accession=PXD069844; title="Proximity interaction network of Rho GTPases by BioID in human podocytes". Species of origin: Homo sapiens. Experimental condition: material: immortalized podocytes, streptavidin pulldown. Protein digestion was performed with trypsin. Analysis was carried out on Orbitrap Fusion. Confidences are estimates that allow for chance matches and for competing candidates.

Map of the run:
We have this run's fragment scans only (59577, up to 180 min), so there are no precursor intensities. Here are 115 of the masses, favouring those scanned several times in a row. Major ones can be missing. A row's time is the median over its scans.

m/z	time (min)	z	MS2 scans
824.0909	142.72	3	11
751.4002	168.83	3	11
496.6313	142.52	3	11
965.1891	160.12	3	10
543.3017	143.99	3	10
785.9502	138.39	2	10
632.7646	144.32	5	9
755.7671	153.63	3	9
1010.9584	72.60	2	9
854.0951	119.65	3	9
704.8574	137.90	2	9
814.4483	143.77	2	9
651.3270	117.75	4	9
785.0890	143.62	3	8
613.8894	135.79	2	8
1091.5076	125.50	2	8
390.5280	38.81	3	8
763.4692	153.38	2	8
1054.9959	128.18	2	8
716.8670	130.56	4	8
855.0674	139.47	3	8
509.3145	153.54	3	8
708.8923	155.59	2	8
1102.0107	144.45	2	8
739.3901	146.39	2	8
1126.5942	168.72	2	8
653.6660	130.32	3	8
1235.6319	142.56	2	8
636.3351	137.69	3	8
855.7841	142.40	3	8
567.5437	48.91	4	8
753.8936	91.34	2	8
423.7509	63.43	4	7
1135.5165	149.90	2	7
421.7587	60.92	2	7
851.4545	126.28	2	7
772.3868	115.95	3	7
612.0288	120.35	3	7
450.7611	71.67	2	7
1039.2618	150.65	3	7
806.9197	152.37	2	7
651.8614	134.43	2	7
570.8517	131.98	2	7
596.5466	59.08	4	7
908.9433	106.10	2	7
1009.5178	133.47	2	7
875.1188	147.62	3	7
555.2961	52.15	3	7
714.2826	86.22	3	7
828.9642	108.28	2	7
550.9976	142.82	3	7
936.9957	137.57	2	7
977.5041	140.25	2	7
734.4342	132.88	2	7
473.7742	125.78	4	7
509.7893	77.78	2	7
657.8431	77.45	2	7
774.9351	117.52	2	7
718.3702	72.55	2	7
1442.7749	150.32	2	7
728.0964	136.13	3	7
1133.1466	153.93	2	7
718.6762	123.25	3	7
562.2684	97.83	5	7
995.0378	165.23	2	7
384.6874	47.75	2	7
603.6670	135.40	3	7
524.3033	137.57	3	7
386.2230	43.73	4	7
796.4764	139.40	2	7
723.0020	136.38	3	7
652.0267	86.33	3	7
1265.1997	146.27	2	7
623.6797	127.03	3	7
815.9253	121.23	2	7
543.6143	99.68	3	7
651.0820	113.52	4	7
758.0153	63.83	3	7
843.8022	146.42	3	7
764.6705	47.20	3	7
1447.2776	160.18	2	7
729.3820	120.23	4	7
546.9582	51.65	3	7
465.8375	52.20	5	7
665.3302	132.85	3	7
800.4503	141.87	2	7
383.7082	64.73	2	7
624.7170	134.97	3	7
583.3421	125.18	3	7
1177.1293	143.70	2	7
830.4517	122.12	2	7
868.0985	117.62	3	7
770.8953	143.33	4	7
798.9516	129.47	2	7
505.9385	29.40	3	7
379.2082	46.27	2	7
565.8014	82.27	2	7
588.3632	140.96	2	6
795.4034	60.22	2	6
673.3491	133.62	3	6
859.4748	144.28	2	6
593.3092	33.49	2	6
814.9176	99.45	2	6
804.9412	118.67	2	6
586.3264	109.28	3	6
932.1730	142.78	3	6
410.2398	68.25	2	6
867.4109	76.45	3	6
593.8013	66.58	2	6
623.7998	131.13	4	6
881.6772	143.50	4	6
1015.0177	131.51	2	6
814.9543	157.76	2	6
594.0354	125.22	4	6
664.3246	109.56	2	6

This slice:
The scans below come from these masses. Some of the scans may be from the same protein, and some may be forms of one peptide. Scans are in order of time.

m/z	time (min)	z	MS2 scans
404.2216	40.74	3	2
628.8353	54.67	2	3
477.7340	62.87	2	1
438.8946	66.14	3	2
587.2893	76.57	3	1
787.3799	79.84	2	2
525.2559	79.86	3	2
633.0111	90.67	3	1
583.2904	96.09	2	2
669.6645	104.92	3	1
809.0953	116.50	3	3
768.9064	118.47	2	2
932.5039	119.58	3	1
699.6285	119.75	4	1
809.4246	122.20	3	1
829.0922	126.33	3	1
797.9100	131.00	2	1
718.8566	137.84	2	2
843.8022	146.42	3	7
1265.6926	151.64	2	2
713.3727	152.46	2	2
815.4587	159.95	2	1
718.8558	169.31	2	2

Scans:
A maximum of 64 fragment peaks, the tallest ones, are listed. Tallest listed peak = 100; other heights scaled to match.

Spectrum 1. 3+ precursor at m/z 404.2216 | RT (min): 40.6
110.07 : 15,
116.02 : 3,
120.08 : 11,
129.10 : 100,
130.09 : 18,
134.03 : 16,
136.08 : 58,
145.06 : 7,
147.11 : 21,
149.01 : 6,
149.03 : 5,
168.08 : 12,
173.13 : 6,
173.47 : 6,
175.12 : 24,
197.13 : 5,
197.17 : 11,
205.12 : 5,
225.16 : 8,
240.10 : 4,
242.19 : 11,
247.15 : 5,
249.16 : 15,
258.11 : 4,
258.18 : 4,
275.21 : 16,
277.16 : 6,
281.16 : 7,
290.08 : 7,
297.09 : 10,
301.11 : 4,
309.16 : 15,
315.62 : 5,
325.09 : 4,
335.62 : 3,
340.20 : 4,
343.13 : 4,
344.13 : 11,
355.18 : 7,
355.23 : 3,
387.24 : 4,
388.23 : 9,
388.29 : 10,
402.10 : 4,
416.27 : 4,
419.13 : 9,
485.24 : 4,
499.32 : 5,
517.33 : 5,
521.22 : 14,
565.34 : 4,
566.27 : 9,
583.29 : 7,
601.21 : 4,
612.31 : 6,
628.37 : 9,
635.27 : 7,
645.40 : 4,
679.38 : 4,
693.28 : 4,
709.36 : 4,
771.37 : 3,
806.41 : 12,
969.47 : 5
Possible sequences:
* KLYC(+58.01)QELKK | 99%
Source protein: Guanine nucleotide-binding protein-like 3 (GNL3, Q9BVP2)
Peaks accounted for: {"129.10": "y1-H2O", "130.09": "y1-NH3", "136.08": "immonium Y", "147.11": "y1", "225.16": "b2-NH3", "242.19": "b2", "258.18": "y2-NH3", "275.21": "y2", "387.24": "b3-H2O", "388.23": "b3-NH3", "388.29": "y3", "419.13": "internal C(+58.01)QE", "485.24": "y7++", "499.32": "y4-H2O", "517.33": "y4", "566.27": "b4", "628.37": "y5-NH3", "645.40": "y5", "806.41": "y6", "969.47": "y7"}

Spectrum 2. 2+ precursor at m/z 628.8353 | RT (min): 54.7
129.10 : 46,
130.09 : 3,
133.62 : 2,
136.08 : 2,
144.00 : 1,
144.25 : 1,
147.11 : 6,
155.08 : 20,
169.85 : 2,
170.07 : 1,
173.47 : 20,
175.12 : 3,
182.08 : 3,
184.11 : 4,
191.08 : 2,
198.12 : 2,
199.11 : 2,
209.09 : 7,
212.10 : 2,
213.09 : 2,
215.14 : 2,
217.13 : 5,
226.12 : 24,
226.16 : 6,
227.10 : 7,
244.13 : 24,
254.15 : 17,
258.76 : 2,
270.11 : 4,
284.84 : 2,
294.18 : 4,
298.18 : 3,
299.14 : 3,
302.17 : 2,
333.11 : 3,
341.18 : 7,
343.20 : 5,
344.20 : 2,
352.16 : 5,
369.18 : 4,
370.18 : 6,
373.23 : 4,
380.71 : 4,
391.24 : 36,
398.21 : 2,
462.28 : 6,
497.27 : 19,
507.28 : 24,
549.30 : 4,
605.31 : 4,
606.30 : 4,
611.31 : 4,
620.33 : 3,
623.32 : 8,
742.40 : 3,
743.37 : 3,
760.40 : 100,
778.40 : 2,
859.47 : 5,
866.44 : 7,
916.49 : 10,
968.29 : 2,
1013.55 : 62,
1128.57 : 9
Possible sequences:
* KDPGVPNSAPFK | 99%
Source protein: Guanine nucleotide-binding protein-like 3 (GNL3, Q9BVP2)
Peaks accounted for: {"129.10": "y1-H2O", "130.09": "y1-NH3", "147.11": "y1", "155.08": "internal PG", "184.11": "internal PN-CO", "212.10": "internal PN", "213.09": "internal DP", "226.12": "b2-H2O", "227.10": "b2-NH3", "244.13": "b2", "254.15": "internal PGV", "270.11": "internal DPG", "294.18": "y2", "299.14": "internal PNS", "341.18": "b3", "369.18": "internal DPGV", "370.18": "internal PNSA", "373.23": "y3-H2O", "380.71": "y7++", "391.24": "y3", "398.21": "b4", "462.28": "y4", "497.27": "b5", "507.28": "y10++", "549.30": "y5", "620.33": "precursor-NH3++", "742.40": "y7-H2O", "760.40": "y7", "859.47": "y8", "866.44": "b9", "916.49": "y9", "1013.55": "y10", "1128.57": "y11"}

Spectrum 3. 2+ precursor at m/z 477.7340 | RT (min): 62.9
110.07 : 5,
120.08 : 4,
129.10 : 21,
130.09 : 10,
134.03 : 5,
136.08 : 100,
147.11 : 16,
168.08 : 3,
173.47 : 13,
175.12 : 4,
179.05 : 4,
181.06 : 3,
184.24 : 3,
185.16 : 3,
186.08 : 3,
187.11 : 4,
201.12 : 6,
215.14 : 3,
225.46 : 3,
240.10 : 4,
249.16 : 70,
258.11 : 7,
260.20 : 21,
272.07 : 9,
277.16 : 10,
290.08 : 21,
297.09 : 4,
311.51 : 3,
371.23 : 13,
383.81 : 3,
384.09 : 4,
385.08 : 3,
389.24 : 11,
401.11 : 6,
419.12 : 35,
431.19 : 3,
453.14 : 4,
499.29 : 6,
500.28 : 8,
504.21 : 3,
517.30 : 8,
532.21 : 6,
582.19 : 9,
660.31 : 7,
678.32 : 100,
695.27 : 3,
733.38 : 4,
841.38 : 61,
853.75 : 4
Possible sequences:
* LYC(+58.01)QELK | 99%
Source protein: Guanine nucleotide-binding protein-like 3 (GNL3, Q9BVP2)
Peaks accounted for: {"129.10": "y1-H2O", "130.09": "y1-NH3", "136.08": "immonium Y", "147.11": "y1", "240.10": "internal QE-H2O", "249.16": "a2", "258.11": "internal QE", "260.20": "y2", "277.16": "b2", "290.08": "internal C(+58.01)Q", "371.23": "y3-H2O", "389.24": "y3", "401.11": "internal C(+58.01)QE-H2O", "419.12": "internal C(+58.01)QE", "453.14": "internal YC(+58.01)Q", "499.29": "y4-H2O", "500.28": "y4-NH3", "517.30": "y4", "532.21": "internal C(+58.01)QEL", "660.31": "y5-H2O", "678.32": "y5", "695.27": "b5", "841.38": "y6"}

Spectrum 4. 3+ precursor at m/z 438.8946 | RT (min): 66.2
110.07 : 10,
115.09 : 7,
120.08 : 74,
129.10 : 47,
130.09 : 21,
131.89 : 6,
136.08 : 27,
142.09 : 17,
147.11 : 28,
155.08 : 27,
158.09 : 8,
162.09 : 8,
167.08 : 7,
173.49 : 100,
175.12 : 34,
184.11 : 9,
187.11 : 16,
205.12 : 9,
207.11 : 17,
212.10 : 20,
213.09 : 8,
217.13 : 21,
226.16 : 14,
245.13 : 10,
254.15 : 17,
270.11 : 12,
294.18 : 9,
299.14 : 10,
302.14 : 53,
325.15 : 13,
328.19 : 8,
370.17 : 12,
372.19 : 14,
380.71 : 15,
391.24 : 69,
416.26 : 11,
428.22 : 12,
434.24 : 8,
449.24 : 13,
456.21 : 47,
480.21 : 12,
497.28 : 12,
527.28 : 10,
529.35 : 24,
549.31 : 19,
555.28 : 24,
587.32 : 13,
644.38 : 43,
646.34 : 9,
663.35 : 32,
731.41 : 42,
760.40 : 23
Compared with scan 2, the neutral mass is about 58.01 Da heavier. Recurring here: that scan's y1, y2, y3, y5, y7 and y7++. Moved by the same mass: scan 2's b2 to 302.14, b4 to 456.21, b5 to 555.28.
Possible sequences:
* K(+58.01)DPGVPNSAPFK | 75%
Source protein: Guanine nucleotide-binding protein-like 3 (GNL3, Q9BVP2), if the peptide is right
Peaks accounted for: {"120.08": "immonium F", "129.10": "y1-H2O", "130.09": "y1-NH3", "147.11": "y1", "254.15": "internal PGV", "270.11": "internal DPG", "294.18": "y2", "299.14": "internal PNS", "302.14": "b2", "370.17": "internal PNSA", "372.19": "y7-NH3++", "380.71": "y7++", "391.24": "y3", "456.21": "b4", "527.28": "a5", "549.31": "y5", "555.28": "b5", "663.35": "y6", "760.40": "y7"}

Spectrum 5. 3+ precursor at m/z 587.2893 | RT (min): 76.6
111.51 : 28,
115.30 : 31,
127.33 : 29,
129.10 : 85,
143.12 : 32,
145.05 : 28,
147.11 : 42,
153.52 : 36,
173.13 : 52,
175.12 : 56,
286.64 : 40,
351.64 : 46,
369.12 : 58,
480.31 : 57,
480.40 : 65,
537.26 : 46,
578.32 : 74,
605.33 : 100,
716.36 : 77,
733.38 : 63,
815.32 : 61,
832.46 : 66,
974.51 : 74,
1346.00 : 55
Possible sequences:
* C(+58.01)PQVEEAIVQSGQK(+58.01)K | 35%
Source protein: Guanine nucleotide-binding protein-like 3 (GNL3, Q9BVP2), if the peptide is right
Peaks accounted for: {"129.10": "y1-H2O", "147.11": "y1", "369.12": "b3-H2O", "605.33": "y5", "716.36": "y6-NH3", "733.38": "y6", "815.32": "b7"}

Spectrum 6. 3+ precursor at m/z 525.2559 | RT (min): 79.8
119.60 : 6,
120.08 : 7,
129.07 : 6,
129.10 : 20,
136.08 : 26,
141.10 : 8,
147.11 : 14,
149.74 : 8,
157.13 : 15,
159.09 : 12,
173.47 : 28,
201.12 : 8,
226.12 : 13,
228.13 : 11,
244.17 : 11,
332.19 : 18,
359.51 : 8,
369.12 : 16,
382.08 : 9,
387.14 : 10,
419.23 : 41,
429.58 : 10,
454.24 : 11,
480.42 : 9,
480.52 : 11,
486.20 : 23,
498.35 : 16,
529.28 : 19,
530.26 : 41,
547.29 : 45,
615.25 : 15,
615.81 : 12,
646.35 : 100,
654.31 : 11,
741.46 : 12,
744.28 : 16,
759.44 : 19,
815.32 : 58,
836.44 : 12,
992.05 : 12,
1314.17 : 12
Possible sequences:
* C(+58.01)PQVEEAIVQSGQK | 99%
Source protein: Guanine nucleotide-binding protein-like 3 (GNL3, Q9BVP2)
Peaks accounted for: {"129.10": "y1-H2O", "147.11": "y1", "226.12": "internal PQ", "228.13": "internal QV", "332.19": "y3", "369.12": "b3-H2O", "387.14": "b3", "419.23": "y4", "486.20": "b4", "529.28": "y5-H2O", "530.26": "y5-NH3", "547.29": "y5", "615.25": "b5", "646.35": "y6", "654.31": "internal PQVEEA", "759.44": "y7", "815.32": "b7"}

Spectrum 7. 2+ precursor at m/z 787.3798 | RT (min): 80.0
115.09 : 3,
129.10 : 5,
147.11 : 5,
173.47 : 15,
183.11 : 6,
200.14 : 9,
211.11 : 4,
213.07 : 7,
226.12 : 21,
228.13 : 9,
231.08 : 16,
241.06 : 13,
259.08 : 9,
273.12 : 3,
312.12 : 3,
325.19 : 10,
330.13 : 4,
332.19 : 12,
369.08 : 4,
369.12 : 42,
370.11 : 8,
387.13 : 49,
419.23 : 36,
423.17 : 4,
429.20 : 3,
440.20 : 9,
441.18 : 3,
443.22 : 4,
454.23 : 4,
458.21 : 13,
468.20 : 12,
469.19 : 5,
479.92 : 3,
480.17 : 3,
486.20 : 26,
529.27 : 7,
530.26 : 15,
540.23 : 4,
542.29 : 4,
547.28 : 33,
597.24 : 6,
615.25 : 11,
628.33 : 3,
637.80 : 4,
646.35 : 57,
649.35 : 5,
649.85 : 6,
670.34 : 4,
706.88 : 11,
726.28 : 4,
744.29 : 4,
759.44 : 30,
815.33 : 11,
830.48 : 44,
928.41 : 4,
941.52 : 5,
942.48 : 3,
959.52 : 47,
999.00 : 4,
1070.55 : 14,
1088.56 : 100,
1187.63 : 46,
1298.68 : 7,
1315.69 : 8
The same neutral mass as scan 6, at another charge and at about the same time. The peaks in common include scan 6's b5, b7, y1, y3, y4, y5, y6 and y7.
Possible sequences:
* C(+58.01)PQVEEAIVQSGQK | 99%
Source protein: Guanine nucleotide-binding protein-like 3 (GNL3, Q9BVP2)
Peaks accounted for: {"129.10": "y1-H2O", "147.11": "y1", "200.14": "internal QV-CO", "226.12": "internal PQ", "228.13": "internal QV", "231.08": "a2", "241.06": "b2-H2O", "259.08": "b2", "273.12": "internal QSG", "325.19": "internal PQV", "332.19": "y3", "369.12": "b3-H2O", "370.11": "b3-NH3", "387.13": "b3", "419.23": "y4", "429.20": "internal VEEA", "443.22": "internal EEAI", "454.23": "internal PQVE", "458.21": "a4", "468.20": "b4-H2O", "486.20": "b4", "529.27": "y5-H2O", "530.26": "y5-NH3", "547.28": "y5", "597.24": "b5-H2O", "615.25": "b5", "646.35": "y6", "649.35": "y12-H2O++", "649.85": "y12-H2O++ isotope", "706.88": "y13++", "726.28": "b6-H2O", "744.29": "b6", "759.44": "y7", "815.33": "b7", "830.48": "y8", "928.41": "b8", "941.52": "y9-H2O", "959.52": "y9", "1070.55": "y10-H2O", "1088.56": "y10", "1187.63": "y11", "1298.68": "y12-NH3", "1315.69": "y12"}

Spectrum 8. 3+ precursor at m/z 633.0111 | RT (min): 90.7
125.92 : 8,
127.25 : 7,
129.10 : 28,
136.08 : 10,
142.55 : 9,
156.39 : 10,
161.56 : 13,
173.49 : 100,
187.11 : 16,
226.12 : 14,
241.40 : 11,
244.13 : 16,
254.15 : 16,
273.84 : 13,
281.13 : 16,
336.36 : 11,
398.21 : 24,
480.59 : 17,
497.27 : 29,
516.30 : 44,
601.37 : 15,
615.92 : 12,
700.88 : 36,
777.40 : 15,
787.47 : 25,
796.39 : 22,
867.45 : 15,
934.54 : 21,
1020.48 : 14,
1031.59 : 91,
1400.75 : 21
Possible sequences:
* KDPGVPNSAPFK(+58.01)EALLR | 40%
Source protein: Guanine nucleotide-binding protein-like 3 (GNL3, Q9BVP2), if the peptide is right
Peaks accounted for: {"226.12": "b2-H2O", "244.13": "b2", "254.15": "internal PGV", "398.21": "b4", "497.27": "b5", "516.30": "y8++", "601.37": "y5", "700.88": "y12++", "777.40": "b8-H2O", "787.47": "y6", "934.54": "y7", "1031.59": "y8", "1400.75": "y12"}

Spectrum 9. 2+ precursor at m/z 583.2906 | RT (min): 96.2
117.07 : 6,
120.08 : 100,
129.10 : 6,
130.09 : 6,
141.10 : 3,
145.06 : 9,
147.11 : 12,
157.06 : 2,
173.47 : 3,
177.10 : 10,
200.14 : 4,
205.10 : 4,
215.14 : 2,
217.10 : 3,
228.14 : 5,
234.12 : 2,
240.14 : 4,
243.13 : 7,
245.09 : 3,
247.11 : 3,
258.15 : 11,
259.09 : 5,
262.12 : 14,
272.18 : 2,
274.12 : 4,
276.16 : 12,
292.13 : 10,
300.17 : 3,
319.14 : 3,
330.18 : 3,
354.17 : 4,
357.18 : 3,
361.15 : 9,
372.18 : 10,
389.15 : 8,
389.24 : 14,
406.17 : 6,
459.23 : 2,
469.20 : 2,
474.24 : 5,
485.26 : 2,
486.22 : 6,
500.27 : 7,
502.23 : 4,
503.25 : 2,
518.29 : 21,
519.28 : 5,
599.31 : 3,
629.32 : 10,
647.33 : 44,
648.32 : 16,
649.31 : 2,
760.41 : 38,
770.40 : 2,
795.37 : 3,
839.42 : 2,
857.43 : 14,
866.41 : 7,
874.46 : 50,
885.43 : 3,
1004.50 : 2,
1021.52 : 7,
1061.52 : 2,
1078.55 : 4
Possible sequences:
* SGFNLEELEK | 99%
Source protein: Guanine nucleotide-binding protein-like 3 (GNL3, Q9BVP2)
Peaks accounted for: {"117.07": "a2", "120.08": "immonium F", "129.10": "y1-H2O", "130.09": "y1-NH3", "145.06": "b2", "147.11": "y1", "177.10": "internal GF-CO", "200.14": "internal NL-CO", "205.10": "internal GF", "215.14": "internal LE-CO", "228.14": "internal NL", "234.12": "internal FN-CO", "243.13": "internal LE", "258.15": "y2-H2O", "259.09": "internal EE", "262.12": "internal FN", "274.12": "b3-H2O", "276.16": "y2", "292.13": "b3", "319.14": "internal GFN", "354.17": "internal LEE-H2O", "357.18": "internal NLE", "372.18": "internal LEE", "389.15": "b4-NH3", "389.24": "y3", "406.17": "b4", "485.26": "internal LEEL", "486.22": "internal NLEE", "500.27": "y4-H2O", "502.23": "b5-NH3", "518.29": "y4", "629.32": "y5-H2O", "647.33": "y5", "760.41": "y6", "857.43": "y7-NH3", "874.46": "y7", "1004.50": "y8-NH3", "1021.52": "y8", "1061.52": "y9-NH3", "1078.55": "y9"}

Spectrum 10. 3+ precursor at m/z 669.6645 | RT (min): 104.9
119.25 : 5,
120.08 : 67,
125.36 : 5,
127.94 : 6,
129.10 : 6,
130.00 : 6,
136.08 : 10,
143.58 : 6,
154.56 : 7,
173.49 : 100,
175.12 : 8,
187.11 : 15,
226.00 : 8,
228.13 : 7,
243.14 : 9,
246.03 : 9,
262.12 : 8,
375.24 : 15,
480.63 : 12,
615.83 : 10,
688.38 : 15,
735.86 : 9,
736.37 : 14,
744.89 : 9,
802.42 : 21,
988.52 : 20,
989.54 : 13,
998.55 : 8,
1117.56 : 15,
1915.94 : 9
Possible sequences:
* SGFNLEELEK(+58.01)NNAQSIR | 40%
Source protein: Guanine nucleotide-binding protein-like 3 (GNL3, Q9BVP2), if the peptide is right
Peaks accounted for: {"120.08": "immonium F", "175.12": "y1", "375.24": "y3", "615.83": "y10++", "688.38": "y6", "735.86": "y12-H2O++", "802.42": "y7", "988.52": "y8", "1117.56": "y9"}

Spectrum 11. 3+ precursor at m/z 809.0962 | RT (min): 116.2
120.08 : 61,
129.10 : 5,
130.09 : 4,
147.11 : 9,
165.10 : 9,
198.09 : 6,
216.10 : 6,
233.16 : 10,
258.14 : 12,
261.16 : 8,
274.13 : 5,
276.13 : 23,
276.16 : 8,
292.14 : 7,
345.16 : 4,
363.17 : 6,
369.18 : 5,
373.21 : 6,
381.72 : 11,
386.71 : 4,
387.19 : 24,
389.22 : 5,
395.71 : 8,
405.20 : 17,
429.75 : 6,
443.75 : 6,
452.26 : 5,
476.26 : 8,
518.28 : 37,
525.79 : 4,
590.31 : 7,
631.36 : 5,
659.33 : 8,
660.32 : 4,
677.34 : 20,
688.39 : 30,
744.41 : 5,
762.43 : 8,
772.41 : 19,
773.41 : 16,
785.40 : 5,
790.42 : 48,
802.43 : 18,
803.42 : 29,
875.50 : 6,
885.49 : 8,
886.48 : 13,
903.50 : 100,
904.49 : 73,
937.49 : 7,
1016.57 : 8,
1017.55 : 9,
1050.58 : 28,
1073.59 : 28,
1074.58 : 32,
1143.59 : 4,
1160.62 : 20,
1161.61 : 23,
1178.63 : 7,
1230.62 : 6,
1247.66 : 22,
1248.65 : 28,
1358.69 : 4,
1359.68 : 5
Possible sequences:
* GPHLANSILFQSSGLTNGIIEEK | 99%
Source protein: Guanine nucleotide-binding protein-like 3 (GNL3, Q9BVP2)
Peaks accounted for: {"120.08": "immonium F", "129.10": "y1-H2O", "130.09": "y1-NH3", "147.11": "y1", "198.09": "internal QS-H2O", "216.10": "internal QS", "233.16": "internal LF-CO", "258.14": "y2-H2O", "261.16": "internal LF", "274.13": "b3-H2O", "276.13": "internal FQ", "276.16": "y2", "292.14": "b3", "345.16": "internal FQS-H2O", "363.17": "internal FQS", "386.71": "b8-H2O++", "387.19": "y3-H2O", "389.22": "internal LFQ", "395.71": "b8++", "405.20": "y3", "443.75": "b9-NH3++", "452.26": "b9++", "476.26": "b5", "518.28": "y4", "525.79": "b10++", "590.31": "b6", "631.36": "y5", "659.33": "b7-H2O", "660.32": "b7-NH3", "677.34": "b7", "688.39": "y6", "762.43": "a8", "772.41": "b8-H2O", "773.41": "b8-NH3", "785.40": "y7-NH3", "790.42": "b8", "802.43": "y7", "803.42": "precursor-NH3+++", "885.49": "b9-H2O", "886.48": "b9-NH3", "903.50": "b9", "1016.57": "y9", "1050.58": "b10", "1073.59": "y10", "1143.59": "y11-NH3", "1160.62": "y11", "1161.61": "b11-NH3", "1178.63": "b11", "1230.62": "y12-NH3", "1247.66": "y12", "1248.65": "b12-NH3", "1358.69": "y13-NH3"}

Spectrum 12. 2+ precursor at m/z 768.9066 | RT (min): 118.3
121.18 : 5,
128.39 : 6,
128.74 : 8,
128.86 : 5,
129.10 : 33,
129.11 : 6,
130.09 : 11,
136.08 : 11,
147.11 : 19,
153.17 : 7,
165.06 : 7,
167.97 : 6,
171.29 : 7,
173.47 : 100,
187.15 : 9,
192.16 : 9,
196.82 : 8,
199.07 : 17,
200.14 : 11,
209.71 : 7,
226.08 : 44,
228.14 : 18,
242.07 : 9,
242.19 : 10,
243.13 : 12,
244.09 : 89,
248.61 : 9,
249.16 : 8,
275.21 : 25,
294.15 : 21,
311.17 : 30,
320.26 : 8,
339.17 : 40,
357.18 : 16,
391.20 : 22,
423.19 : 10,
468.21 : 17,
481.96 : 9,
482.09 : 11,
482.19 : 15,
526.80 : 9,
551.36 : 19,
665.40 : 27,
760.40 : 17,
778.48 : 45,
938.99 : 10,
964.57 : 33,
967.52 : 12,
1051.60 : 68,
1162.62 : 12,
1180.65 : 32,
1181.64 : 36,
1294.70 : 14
Possible sequences:
* ENLESWLNYLKK | 99%
Source protein: Guanine nucleotide-binding protein-like 3 (GNL3, Q9BVP2)
Peaks accounted for: {"129.10": "y1-H2O", "130.09": "y1-NH3", "136.08": "immonium Y", "147.11": "y1", "200.14": "internal NL-CO", "226.08": "b2-H2O", "228.14": "internal NL", "242.19": "internal LK", "243.13": "internal LE", "244.09": "b2", "275.21": "y2", "339.17": "b3-H2O", "357.18": "b3", "391.20": "internal LNY", "468.21": "b4-H2O", "551.36": "y4", "665.40": "y5", "760.40": "precursor-NH3++", "778.48": "y6", "964.57": "y7", "1051.60": "y8", "1162.62": "y9-H2O"}

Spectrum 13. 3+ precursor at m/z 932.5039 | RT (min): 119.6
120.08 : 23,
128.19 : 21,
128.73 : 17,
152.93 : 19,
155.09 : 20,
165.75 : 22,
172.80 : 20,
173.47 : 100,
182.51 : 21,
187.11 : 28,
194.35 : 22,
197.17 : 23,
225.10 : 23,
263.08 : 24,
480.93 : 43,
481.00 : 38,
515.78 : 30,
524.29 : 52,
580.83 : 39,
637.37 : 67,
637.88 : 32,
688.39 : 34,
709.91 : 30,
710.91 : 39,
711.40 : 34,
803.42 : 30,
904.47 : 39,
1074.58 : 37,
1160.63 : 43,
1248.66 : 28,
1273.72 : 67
Possible sequences:
* AIK(+58.01)GPHLANSILFQSSGLTNGIIEEK | 35%
Source protein: Guanine nucleotide-binding protein-like 3 (GNL3, Q9BVP2), if the peptide is right
Peaks accounted for: {"120.08": "immonium F", "524.29": "b10++", "580.83": "b11++", "637.37": "b12++", "688.39": "y6", "710.91": "b13++", "1160.63": "b11", "1273.72": "b12"}

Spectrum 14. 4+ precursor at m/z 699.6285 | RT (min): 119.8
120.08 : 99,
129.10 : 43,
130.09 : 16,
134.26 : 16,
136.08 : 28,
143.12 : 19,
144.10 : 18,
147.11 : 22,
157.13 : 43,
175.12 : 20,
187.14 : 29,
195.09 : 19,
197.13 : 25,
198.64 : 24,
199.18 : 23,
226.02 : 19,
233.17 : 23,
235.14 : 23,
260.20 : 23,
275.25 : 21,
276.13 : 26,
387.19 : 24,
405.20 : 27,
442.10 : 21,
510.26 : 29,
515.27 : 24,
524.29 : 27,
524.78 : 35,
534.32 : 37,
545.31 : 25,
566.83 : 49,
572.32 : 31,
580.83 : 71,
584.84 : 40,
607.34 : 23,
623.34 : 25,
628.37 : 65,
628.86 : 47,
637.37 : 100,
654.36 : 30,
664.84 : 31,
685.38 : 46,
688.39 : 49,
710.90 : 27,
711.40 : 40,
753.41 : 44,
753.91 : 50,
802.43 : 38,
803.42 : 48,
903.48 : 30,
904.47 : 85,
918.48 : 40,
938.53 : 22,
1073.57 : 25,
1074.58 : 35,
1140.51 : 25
Possible sequences:
* AIK(+58.01)GPHLANSILFQSSGLTNGIIEEK | 35%
Source protein: Guanine nucleotide-binding protein-like 3 (GNL3, Q9BVP2), if the peptide is right
Peaks accounted for: {"120.08": "immonium F", "129.10": "y1-H2O", "130.09": "y1-NH3", "147.11": "y1", "157.13": "a2", "276.13": "internal FQ", "387.19": "y3-H2O", "405.20": "y3", "515.27": "b10-H2O++", "524.29": "b10++", "572.32": "b11-NH3++", "580.83": "b11++", "628.37": "b12-H2O++", "628.86": "b12-NH3++", "637.37": "b12++", "688.39": "y6", "710.90": "b13++", "711.40": "b13++ isotope", "802.43": "y7", "903.48": "y8", "918.48": "y17++", "1073.57": "y10"}

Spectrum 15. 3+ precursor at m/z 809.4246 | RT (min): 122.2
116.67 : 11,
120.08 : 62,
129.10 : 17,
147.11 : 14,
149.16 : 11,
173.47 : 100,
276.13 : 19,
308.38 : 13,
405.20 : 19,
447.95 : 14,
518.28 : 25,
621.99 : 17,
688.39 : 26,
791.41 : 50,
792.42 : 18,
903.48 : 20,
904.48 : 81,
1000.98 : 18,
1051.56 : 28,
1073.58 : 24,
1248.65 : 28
Compared with scan 11, the neutral mass is about 0.99 Da heavier. The peaks in common include scan 11's y1, y3, y4, y6 and y10. Moved by the same mass: scan 11's b8 to 791.41, b9 to 904.48, b10 to 1051.56.
Possible sequences:
* GPHLAN(+0.98)SILFQSSGLTNGIIEEK | 80%
Source protein: Guanine nucleotide-binding protein-like 3 (GNL3, Q9BVP2), if the peptide is right
Peaks accounted for: {"120.08": "immonium F", "129.10": "y1-H2O", "147.11": "y1", "276.13": "internal FQ", "405.20": "y3", "518.28": "y4", "688.39": "y6", "791.41": "b8", "903.48": "y8", "904.48": "b9", "1051.56": "b10", "1073.58": "y10", "1248.65": "b12-H2O"}

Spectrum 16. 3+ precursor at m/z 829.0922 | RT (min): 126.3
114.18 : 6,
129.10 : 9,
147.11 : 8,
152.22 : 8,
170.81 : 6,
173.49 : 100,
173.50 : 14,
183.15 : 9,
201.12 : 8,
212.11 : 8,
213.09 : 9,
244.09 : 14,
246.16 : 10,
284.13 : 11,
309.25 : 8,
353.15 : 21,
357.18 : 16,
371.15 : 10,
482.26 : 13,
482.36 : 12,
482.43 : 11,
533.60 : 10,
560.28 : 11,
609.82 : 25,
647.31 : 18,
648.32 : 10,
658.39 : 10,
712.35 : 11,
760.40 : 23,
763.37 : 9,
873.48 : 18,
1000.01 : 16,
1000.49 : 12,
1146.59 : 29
Possible sequences:
* (+27.99)-SPASIEVVKPM(+15.99)EAASAILSQADAR | 35%
* S(+27.99)PASIEVVKPM(+15.99)EAASAILSQADAR | 5%
Source protein: Guanine nucleotide-binding protein-like 3 (GNL3, Q9BVP2), if the peptide is right
Peaks accounted for, taking the likeliest candidate: {"213.09": "b2", "246.16": "y2", "284.13": "b3", "353.15": "b4-H2O", "371.15": "b4", "560.28": "y5", "647.31": "y6", "648.32": "b12-NH3++", "712.35": "b7", "760.40": "y7", "873.48": "y8"}

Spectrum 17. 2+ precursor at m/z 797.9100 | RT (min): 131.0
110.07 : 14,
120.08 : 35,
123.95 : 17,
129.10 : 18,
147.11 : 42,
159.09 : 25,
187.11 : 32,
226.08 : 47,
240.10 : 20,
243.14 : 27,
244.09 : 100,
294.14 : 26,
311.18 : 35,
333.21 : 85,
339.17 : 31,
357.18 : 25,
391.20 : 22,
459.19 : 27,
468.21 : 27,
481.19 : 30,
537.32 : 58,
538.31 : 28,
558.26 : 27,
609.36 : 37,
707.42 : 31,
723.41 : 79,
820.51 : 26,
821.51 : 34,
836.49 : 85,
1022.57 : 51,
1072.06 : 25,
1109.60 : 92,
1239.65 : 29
Relative to scan 12, the neutral mass is about 58.01 Da heavier. The peaks in common include that scan's b2, b3 and y1. Shifted by that mass: scan 12's y2 to 333.21, y4 to 609.36, y5 to 723.41, y6 to 836.49, y7 to 1022.57.
Possible sequences:
* ENLESWLNYLK(+58.01)K | 75%
Source protein: Guanine nucleotide-binding protein-like 3 (GNL3, Q9BVP2), if the peptide is right
Peaks accounted for: {"129.10": "y1-H2O", "147.11": "y1", "159.09": "immonium W", "226.08": "b2-H2O", "243.14": "internal LE", "244.09": "b2", "333.21": "y2", "339.17": "b3-H2O", "357.18": "b3", "468.21": "b4-H2O", "609.36": "y4", "723.41": "y5", "836.49": "y6", "1022.57": "y7", "1109.60": "y8"}

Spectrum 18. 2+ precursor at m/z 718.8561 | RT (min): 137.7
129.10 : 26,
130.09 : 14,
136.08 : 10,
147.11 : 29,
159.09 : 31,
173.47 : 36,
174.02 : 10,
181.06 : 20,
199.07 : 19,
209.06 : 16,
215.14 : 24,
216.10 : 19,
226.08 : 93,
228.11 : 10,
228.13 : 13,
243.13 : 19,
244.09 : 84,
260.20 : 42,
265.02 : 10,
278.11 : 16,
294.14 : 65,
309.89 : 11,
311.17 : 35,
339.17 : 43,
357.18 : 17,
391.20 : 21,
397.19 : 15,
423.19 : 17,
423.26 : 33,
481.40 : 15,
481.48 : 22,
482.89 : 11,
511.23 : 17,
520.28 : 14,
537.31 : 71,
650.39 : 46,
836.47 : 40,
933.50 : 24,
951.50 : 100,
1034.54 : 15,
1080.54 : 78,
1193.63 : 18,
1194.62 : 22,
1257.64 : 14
Compared with scan 12, the neutral mass is about 100.10 Da lighter. Shared peaks include scan 12's b2, b3 and y1. Moved by the same mass: scan 12's y8 to 951.50 (y7 here).
Possible sequences:
* ENLES(+27.99)WLNYLK | 90%
Source protein: Guanine nucleotide-binding protein-like 3 (GNL3, Q9BVP2)
Peaks accounted for: {"129.10": "y1-H2O", "130.09": "y1-NH3", "136.08": "immonium Y", "147.11": "y1", "159.09": "immonium W", "215.14": "internal LE-CO", "216.10": "a2", "226.08": "b2-H2O", "228.13": "internal NL", "243.13": "internal LE", "244.09": "b2", "260.20": "y2", "278.11": "internal NY", "339.17": "b3-H2O", "357.18": "b3", "391.20": "internal LNY", "423.26": "y3", "520.28": "y4-NH3", "537.31": "y4", "650.39": "y5", "836.47": "y6", "933.50": "y7-H2O", "951.50": "y7", "1080.54": "y8", "1193.63": "y9"}

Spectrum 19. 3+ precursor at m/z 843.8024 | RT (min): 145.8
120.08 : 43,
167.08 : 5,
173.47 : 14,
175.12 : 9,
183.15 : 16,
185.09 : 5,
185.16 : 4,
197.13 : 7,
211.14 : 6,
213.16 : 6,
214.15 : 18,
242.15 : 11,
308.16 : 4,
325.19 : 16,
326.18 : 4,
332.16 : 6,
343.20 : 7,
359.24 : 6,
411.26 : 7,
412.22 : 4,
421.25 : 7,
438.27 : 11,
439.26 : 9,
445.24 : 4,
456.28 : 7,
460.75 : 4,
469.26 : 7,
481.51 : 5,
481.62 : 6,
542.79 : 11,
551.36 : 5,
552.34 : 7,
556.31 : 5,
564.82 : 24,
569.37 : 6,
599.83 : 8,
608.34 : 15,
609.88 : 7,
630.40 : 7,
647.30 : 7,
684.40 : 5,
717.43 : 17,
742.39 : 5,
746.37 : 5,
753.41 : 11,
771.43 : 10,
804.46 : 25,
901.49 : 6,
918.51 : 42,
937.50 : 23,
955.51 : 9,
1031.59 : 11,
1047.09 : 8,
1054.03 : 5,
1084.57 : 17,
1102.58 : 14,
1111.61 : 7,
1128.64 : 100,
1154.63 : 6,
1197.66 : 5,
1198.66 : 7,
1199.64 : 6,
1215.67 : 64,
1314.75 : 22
Possible sequences:
* QITIIDSPSFIVSPLNSSSALALR | 99%
Source protein: Guanine nucleotide-binding protein-like 3 (GNL3, Q9BVP2)
Peaks accounted for: {"120.08": "immonium F", "167.08": "internal SP-H2O", "175.12": "y1", "183.15": "internal PL-CO", "185.09": "internal SP", "185.16": "internal IV-CO", "211.14": "internal PL", "213.16": "internal IV", "214.15": "a2", "242.15": "b2", "325.19": "b3-H2O", "326.18": "b3-NH3", "332.16": "internal PSF", "343.20": "b3", "359.24": "y3", "412.22": "internal SPLN", "438.27": "b4-H2O", "439.26": "b4-NH3", "456.28": "b4", "551.36": "b5-H2O", "552.34": "b5-NH3", "556.31": "y11-NH3++", "564.82": "y11++", "569.37": "b5", "599.83": "y12-NH3++", "608.34": "y12++", "630.40": "y6", "684.40": "b6", "717.43": "y7", "753.41": "b7-H2O", "771.43": "b7", "804.46": "y8", "901.49": "y9-NH3", "918.51": "y9", "937.50": "b9-H2O", "955.51": "b9", "1031.59": "y10", "1084.57": "b10-H2O", "1102.58": "b10", "1111.61": "y11-NH3", "1128.64": "y11", "1197.66": "b11-H2O", "1198.66": "y12-NH3", "1215.67": "b11", "1314.75": "b12"}

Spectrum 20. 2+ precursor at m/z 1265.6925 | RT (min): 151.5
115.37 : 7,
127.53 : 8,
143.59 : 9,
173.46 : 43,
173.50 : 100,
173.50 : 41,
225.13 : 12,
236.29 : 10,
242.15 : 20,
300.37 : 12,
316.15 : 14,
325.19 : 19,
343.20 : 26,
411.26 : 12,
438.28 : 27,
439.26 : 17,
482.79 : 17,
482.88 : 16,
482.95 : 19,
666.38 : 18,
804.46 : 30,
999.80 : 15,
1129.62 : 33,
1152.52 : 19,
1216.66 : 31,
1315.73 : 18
Relative to scan 19, the neutral mass is about 0.99 Da heavier. The peaks in common include that scan's b2, b3 and y8. Moved by the same mass: that scan's y11 to 1129.62.
Possible sequences:
* QITIIDSPSFIVSPLN(+0.98)SSSALALR | 85%
Source protein: Guanine nucleotide-binding protein-like 3 (GNL3, Q9BVP2)
Peaks accounted for: {"225.13": "b2-NH3", "242.15": "b2", "316.15": "internal IDS", "325.19": "b3-H2O", "343.20": "b3", "438.28": "b4-H2O", "439.26": "b4-NH3", "666.38": "b6-H2O", "804.46": "y8", "1129.62": "y11", "1216.66": "y12", "1315.73": "y13"}

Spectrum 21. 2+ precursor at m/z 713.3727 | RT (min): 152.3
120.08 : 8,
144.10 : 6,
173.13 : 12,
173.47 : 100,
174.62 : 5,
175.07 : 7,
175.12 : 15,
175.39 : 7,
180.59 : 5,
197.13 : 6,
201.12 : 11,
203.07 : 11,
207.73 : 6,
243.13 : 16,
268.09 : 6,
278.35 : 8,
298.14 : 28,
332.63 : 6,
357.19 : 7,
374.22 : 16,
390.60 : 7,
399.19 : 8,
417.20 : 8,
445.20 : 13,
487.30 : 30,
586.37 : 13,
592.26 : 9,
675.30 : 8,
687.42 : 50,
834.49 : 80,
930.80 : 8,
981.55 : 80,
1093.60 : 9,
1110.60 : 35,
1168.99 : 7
Possible sequences:
* N(+0.98)SLEFFTVLAQR | 98%
Source protein: Guanine nucleotide-binding protein-like 3 (GNL3, Q9BVP2)
Peaks accounted for: {"120.08": "immonium F", "173.13": "internal SL-CO", "175.07": "a2", "175.12": "y1", "201.12": "internal SL", "203.07": "b2", "243.13": "internal LE", "298.14": "b3-H2O", "357.19": "y3-NH3", "374.22": "y3", "417.20": "a4", "445.20": "b4", "487.30": "y4", "586.37": "y5", "592.26": "b5", "687.42": "y6", "834.49": "y7", "981.55": "y8", "1110.60": "y9"}

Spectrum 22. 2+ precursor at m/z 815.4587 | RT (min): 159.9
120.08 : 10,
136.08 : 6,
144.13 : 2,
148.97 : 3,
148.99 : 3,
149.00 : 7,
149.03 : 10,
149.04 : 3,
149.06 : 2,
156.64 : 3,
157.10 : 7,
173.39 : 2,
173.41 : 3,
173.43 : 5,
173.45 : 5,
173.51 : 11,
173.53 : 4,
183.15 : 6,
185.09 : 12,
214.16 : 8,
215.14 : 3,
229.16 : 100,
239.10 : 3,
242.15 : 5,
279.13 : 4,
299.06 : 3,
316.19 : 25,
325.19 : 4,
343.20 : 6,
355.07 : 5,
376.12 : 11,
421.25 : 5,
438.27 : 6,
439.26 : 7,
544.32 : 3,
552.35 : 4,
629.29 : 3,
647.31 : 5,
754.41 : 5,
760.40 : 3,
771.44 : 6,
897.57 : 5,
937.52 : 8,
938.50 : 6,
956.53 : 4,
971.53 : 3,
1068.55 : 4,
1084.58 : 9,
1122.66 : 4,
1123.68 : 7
Against scan 19, this peptide measures about 899.48 Da lighter. The peaks in common include scan 19's b2, b3 and b7. Shifted by that mass: scan 19's y11 to 229.16 (y2 here).
Possible sequences:
* QITIIDSPSFIVSPL | 80%
Source protein: Guanine nucleotide-binding protein-like 3 (GNL3, Q9BVP2), if the peptide is right
Peaks accounted for: {"120.08": "immonium F", "157.10": "internal SP-CO", "185.09": "internal SP", "214.16": "a2", "215.14": "internal IT", "229.16": "y2", "242.15": "b2", "316.19": "y3", "325.19": "b3-H2O", "343.20": "b3", "438.27": "b4-H2O", "439.26": "b4-NH3", "544.32": "internal PSFIV", "552.35": "b5-NH3", "754.41": "b7-NH3", "771.44": "b7", "938.50": "b9-NH3", "1084.58": "b10-H2O"}

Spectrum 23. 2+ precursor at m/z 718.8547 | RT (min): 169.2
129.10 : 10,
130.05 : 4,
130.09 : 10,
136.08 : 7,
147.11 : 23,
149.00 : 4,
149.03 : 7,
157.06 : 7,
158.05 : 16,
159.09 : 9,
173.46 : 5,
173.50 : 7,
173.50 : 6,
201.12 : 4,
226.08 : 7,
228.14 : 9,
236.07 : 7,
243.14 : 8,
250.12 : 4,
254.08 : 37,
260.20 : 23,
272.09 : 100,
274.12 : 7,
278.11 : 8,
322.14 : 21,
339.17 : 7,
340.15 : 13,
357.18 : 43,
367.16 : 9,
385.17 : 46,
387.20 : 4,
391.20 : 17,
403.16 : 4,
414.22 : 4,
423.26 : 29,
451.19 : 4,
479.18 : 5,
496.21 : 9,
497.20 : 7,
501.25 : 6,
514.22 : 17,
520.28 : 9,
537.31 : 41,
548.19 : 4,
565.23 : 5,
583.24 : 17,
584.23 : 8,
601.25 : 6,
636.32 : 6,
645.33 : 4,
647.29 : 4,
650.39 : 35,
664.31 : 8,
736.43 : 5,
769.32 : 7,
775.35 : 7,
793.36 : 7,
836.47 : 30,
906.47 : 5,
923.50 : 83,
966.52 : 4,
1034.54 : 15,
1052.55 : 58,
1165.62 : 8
Same precursor as scan 18, but 31 min later. A modification may sit on another residue here, which would move the fragments between the two sites. The peaks in common include that scan's y1, y2, y3, y4, y5 and y6.
Possible sequences:
* (+27.99)-ENLESWLNYLK | 90%
Source protein: Guanine nucleotide-binding protein-like 3 (GNL3, Q9BVP2)
Peaks accounted for: {"129.10": "y1-H2O", "130.05": "a1", "130.09": "y1-NH3", "136.08": "immonium Y", "147.11": "y1", "158.05": "b1", "159.09": "immonium W", "228.14": "internal NL", "243.14": "internal LE", "250.12": "internal NY-CO", "254.08": "b2-H2O", "260.20": "y2", "272.09": "b2", "274.12": "internal SW", "278.11": "internal NY", "357.18": "a3", "367.16": "b3-H2O", "385.17": "b3", "387.20": "internal SWL", "391.20": "internal LNY", "403.16": "internal ESW", "414.22": "internal WLN", "423.26": "y3", "496.21": "b4-H2O", "497.20": "b4-NH3", "501.25": "internal SWLN", "514.22": "b4", "520.28": "y4-NH3", "537.31": "y4", "583.24": "b5-H2O", "584.23": "b5-NH3", "601.25": "b5", "650.39": "y5", "769.32": "b6-H2O", "836.47": "y6", "906.47": "y7-NH3", "923.50": "y7", "1034.54": "y8-H2O", "1052.55": "y8", "1165.62": "y9"}

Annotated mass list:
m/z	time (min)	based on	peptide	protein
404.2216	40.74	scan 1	KLYC(+58.01)QELKK	GNL3
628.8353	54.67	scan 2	KDPGVPNSAPFK	GNL3
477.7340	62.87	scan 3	LYC(+58.01)QELK	GNL3
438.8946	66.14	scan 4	K(+58.01)DPGVPNSAPFK (uncertain)	GNL3, if the peptide is right
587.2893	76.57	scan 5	C(+58.01)PQVEEAIVQSGQK(+58.01)K (only a guess)	GNL3, if the peptide is right
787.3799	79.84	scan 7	C(+58.01)PQVEEAIVQSGQK	GNL3
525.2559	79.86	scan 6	C(+58.01)PQVEEAIVQSGQK	GNL3
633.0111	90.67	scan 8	KDPGVPNSAPFK(+58.01)EALLR (only a guess)	GNL3, if the peptide is right
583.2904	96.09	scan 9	SGFNLEELEK	GNL3
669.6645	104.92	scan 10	SGFNLEELEK(+58.01)NNAQSIR (only a guess)	GNL3, if the peptide is right
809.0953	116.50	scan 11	GPHLANSILFQSSGLTNGIIEEK	GNL3
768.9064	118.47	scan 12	ENLESWLNYLKK	GNL3
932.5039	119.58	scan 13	AIK(+58.01)GPHLANSILFQSSGLTNGIIEEK (only a guess)	GNL3, if the peptide is right
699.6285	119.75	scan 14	AIK(+58.01)GPHLANSILFQSSGLTNGIIEEK (only a guess)	GNL3, if the peptide is right
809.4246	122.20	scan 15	GPHLAN(+0.98)SILFQSSGLTNGIIEEK (uncertain)	GNL3, if the peptide is right
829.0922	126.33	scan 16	(+27.99)-SPASIEVVKPM(+15.99)EAASAILSQADAR (only a guess)	GNL3, if the peptide is right
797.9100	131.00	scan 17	ENLESWLNYLK(+58.01)K (uncertain)	GNL3, if the peptide is right
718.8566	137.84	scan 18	ENLES(+27.99)WLNYLK	GNL3
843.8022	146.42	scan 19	QITIIDSPSFIVSPLNSSSALALR	GNL3
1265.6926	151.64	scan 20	QITIIDSPSFIVSPLN(+0.98)SSSALALR	GNL3
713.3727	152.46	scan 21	N(+0.98)SLEFFTVLAQR	GNL3
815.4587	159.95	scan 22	QITIIDSPSFIVSPL (uncertain)	GNL3, if the peptide is right
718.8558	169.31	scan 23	(+27.99)-ENLESWLNYLK	GNL3

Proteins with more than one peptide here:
- Scans 1, 2, 3, 6, 7, 9, 11, 12, 18, 19, 20, 21 and 23: 10 peptides of Guanine nucleotide-binding protein-like 3 (GNL3, Q9BVP2). These scans cover residues 46-57, 128-136, 158-171, 186-197, 300-323, 360-371, 425-434 and 445-467 of its 549 residues. Scans 4, 5, 8, 10, 13, 14, 15, 16, 17 and 22 may belong here too.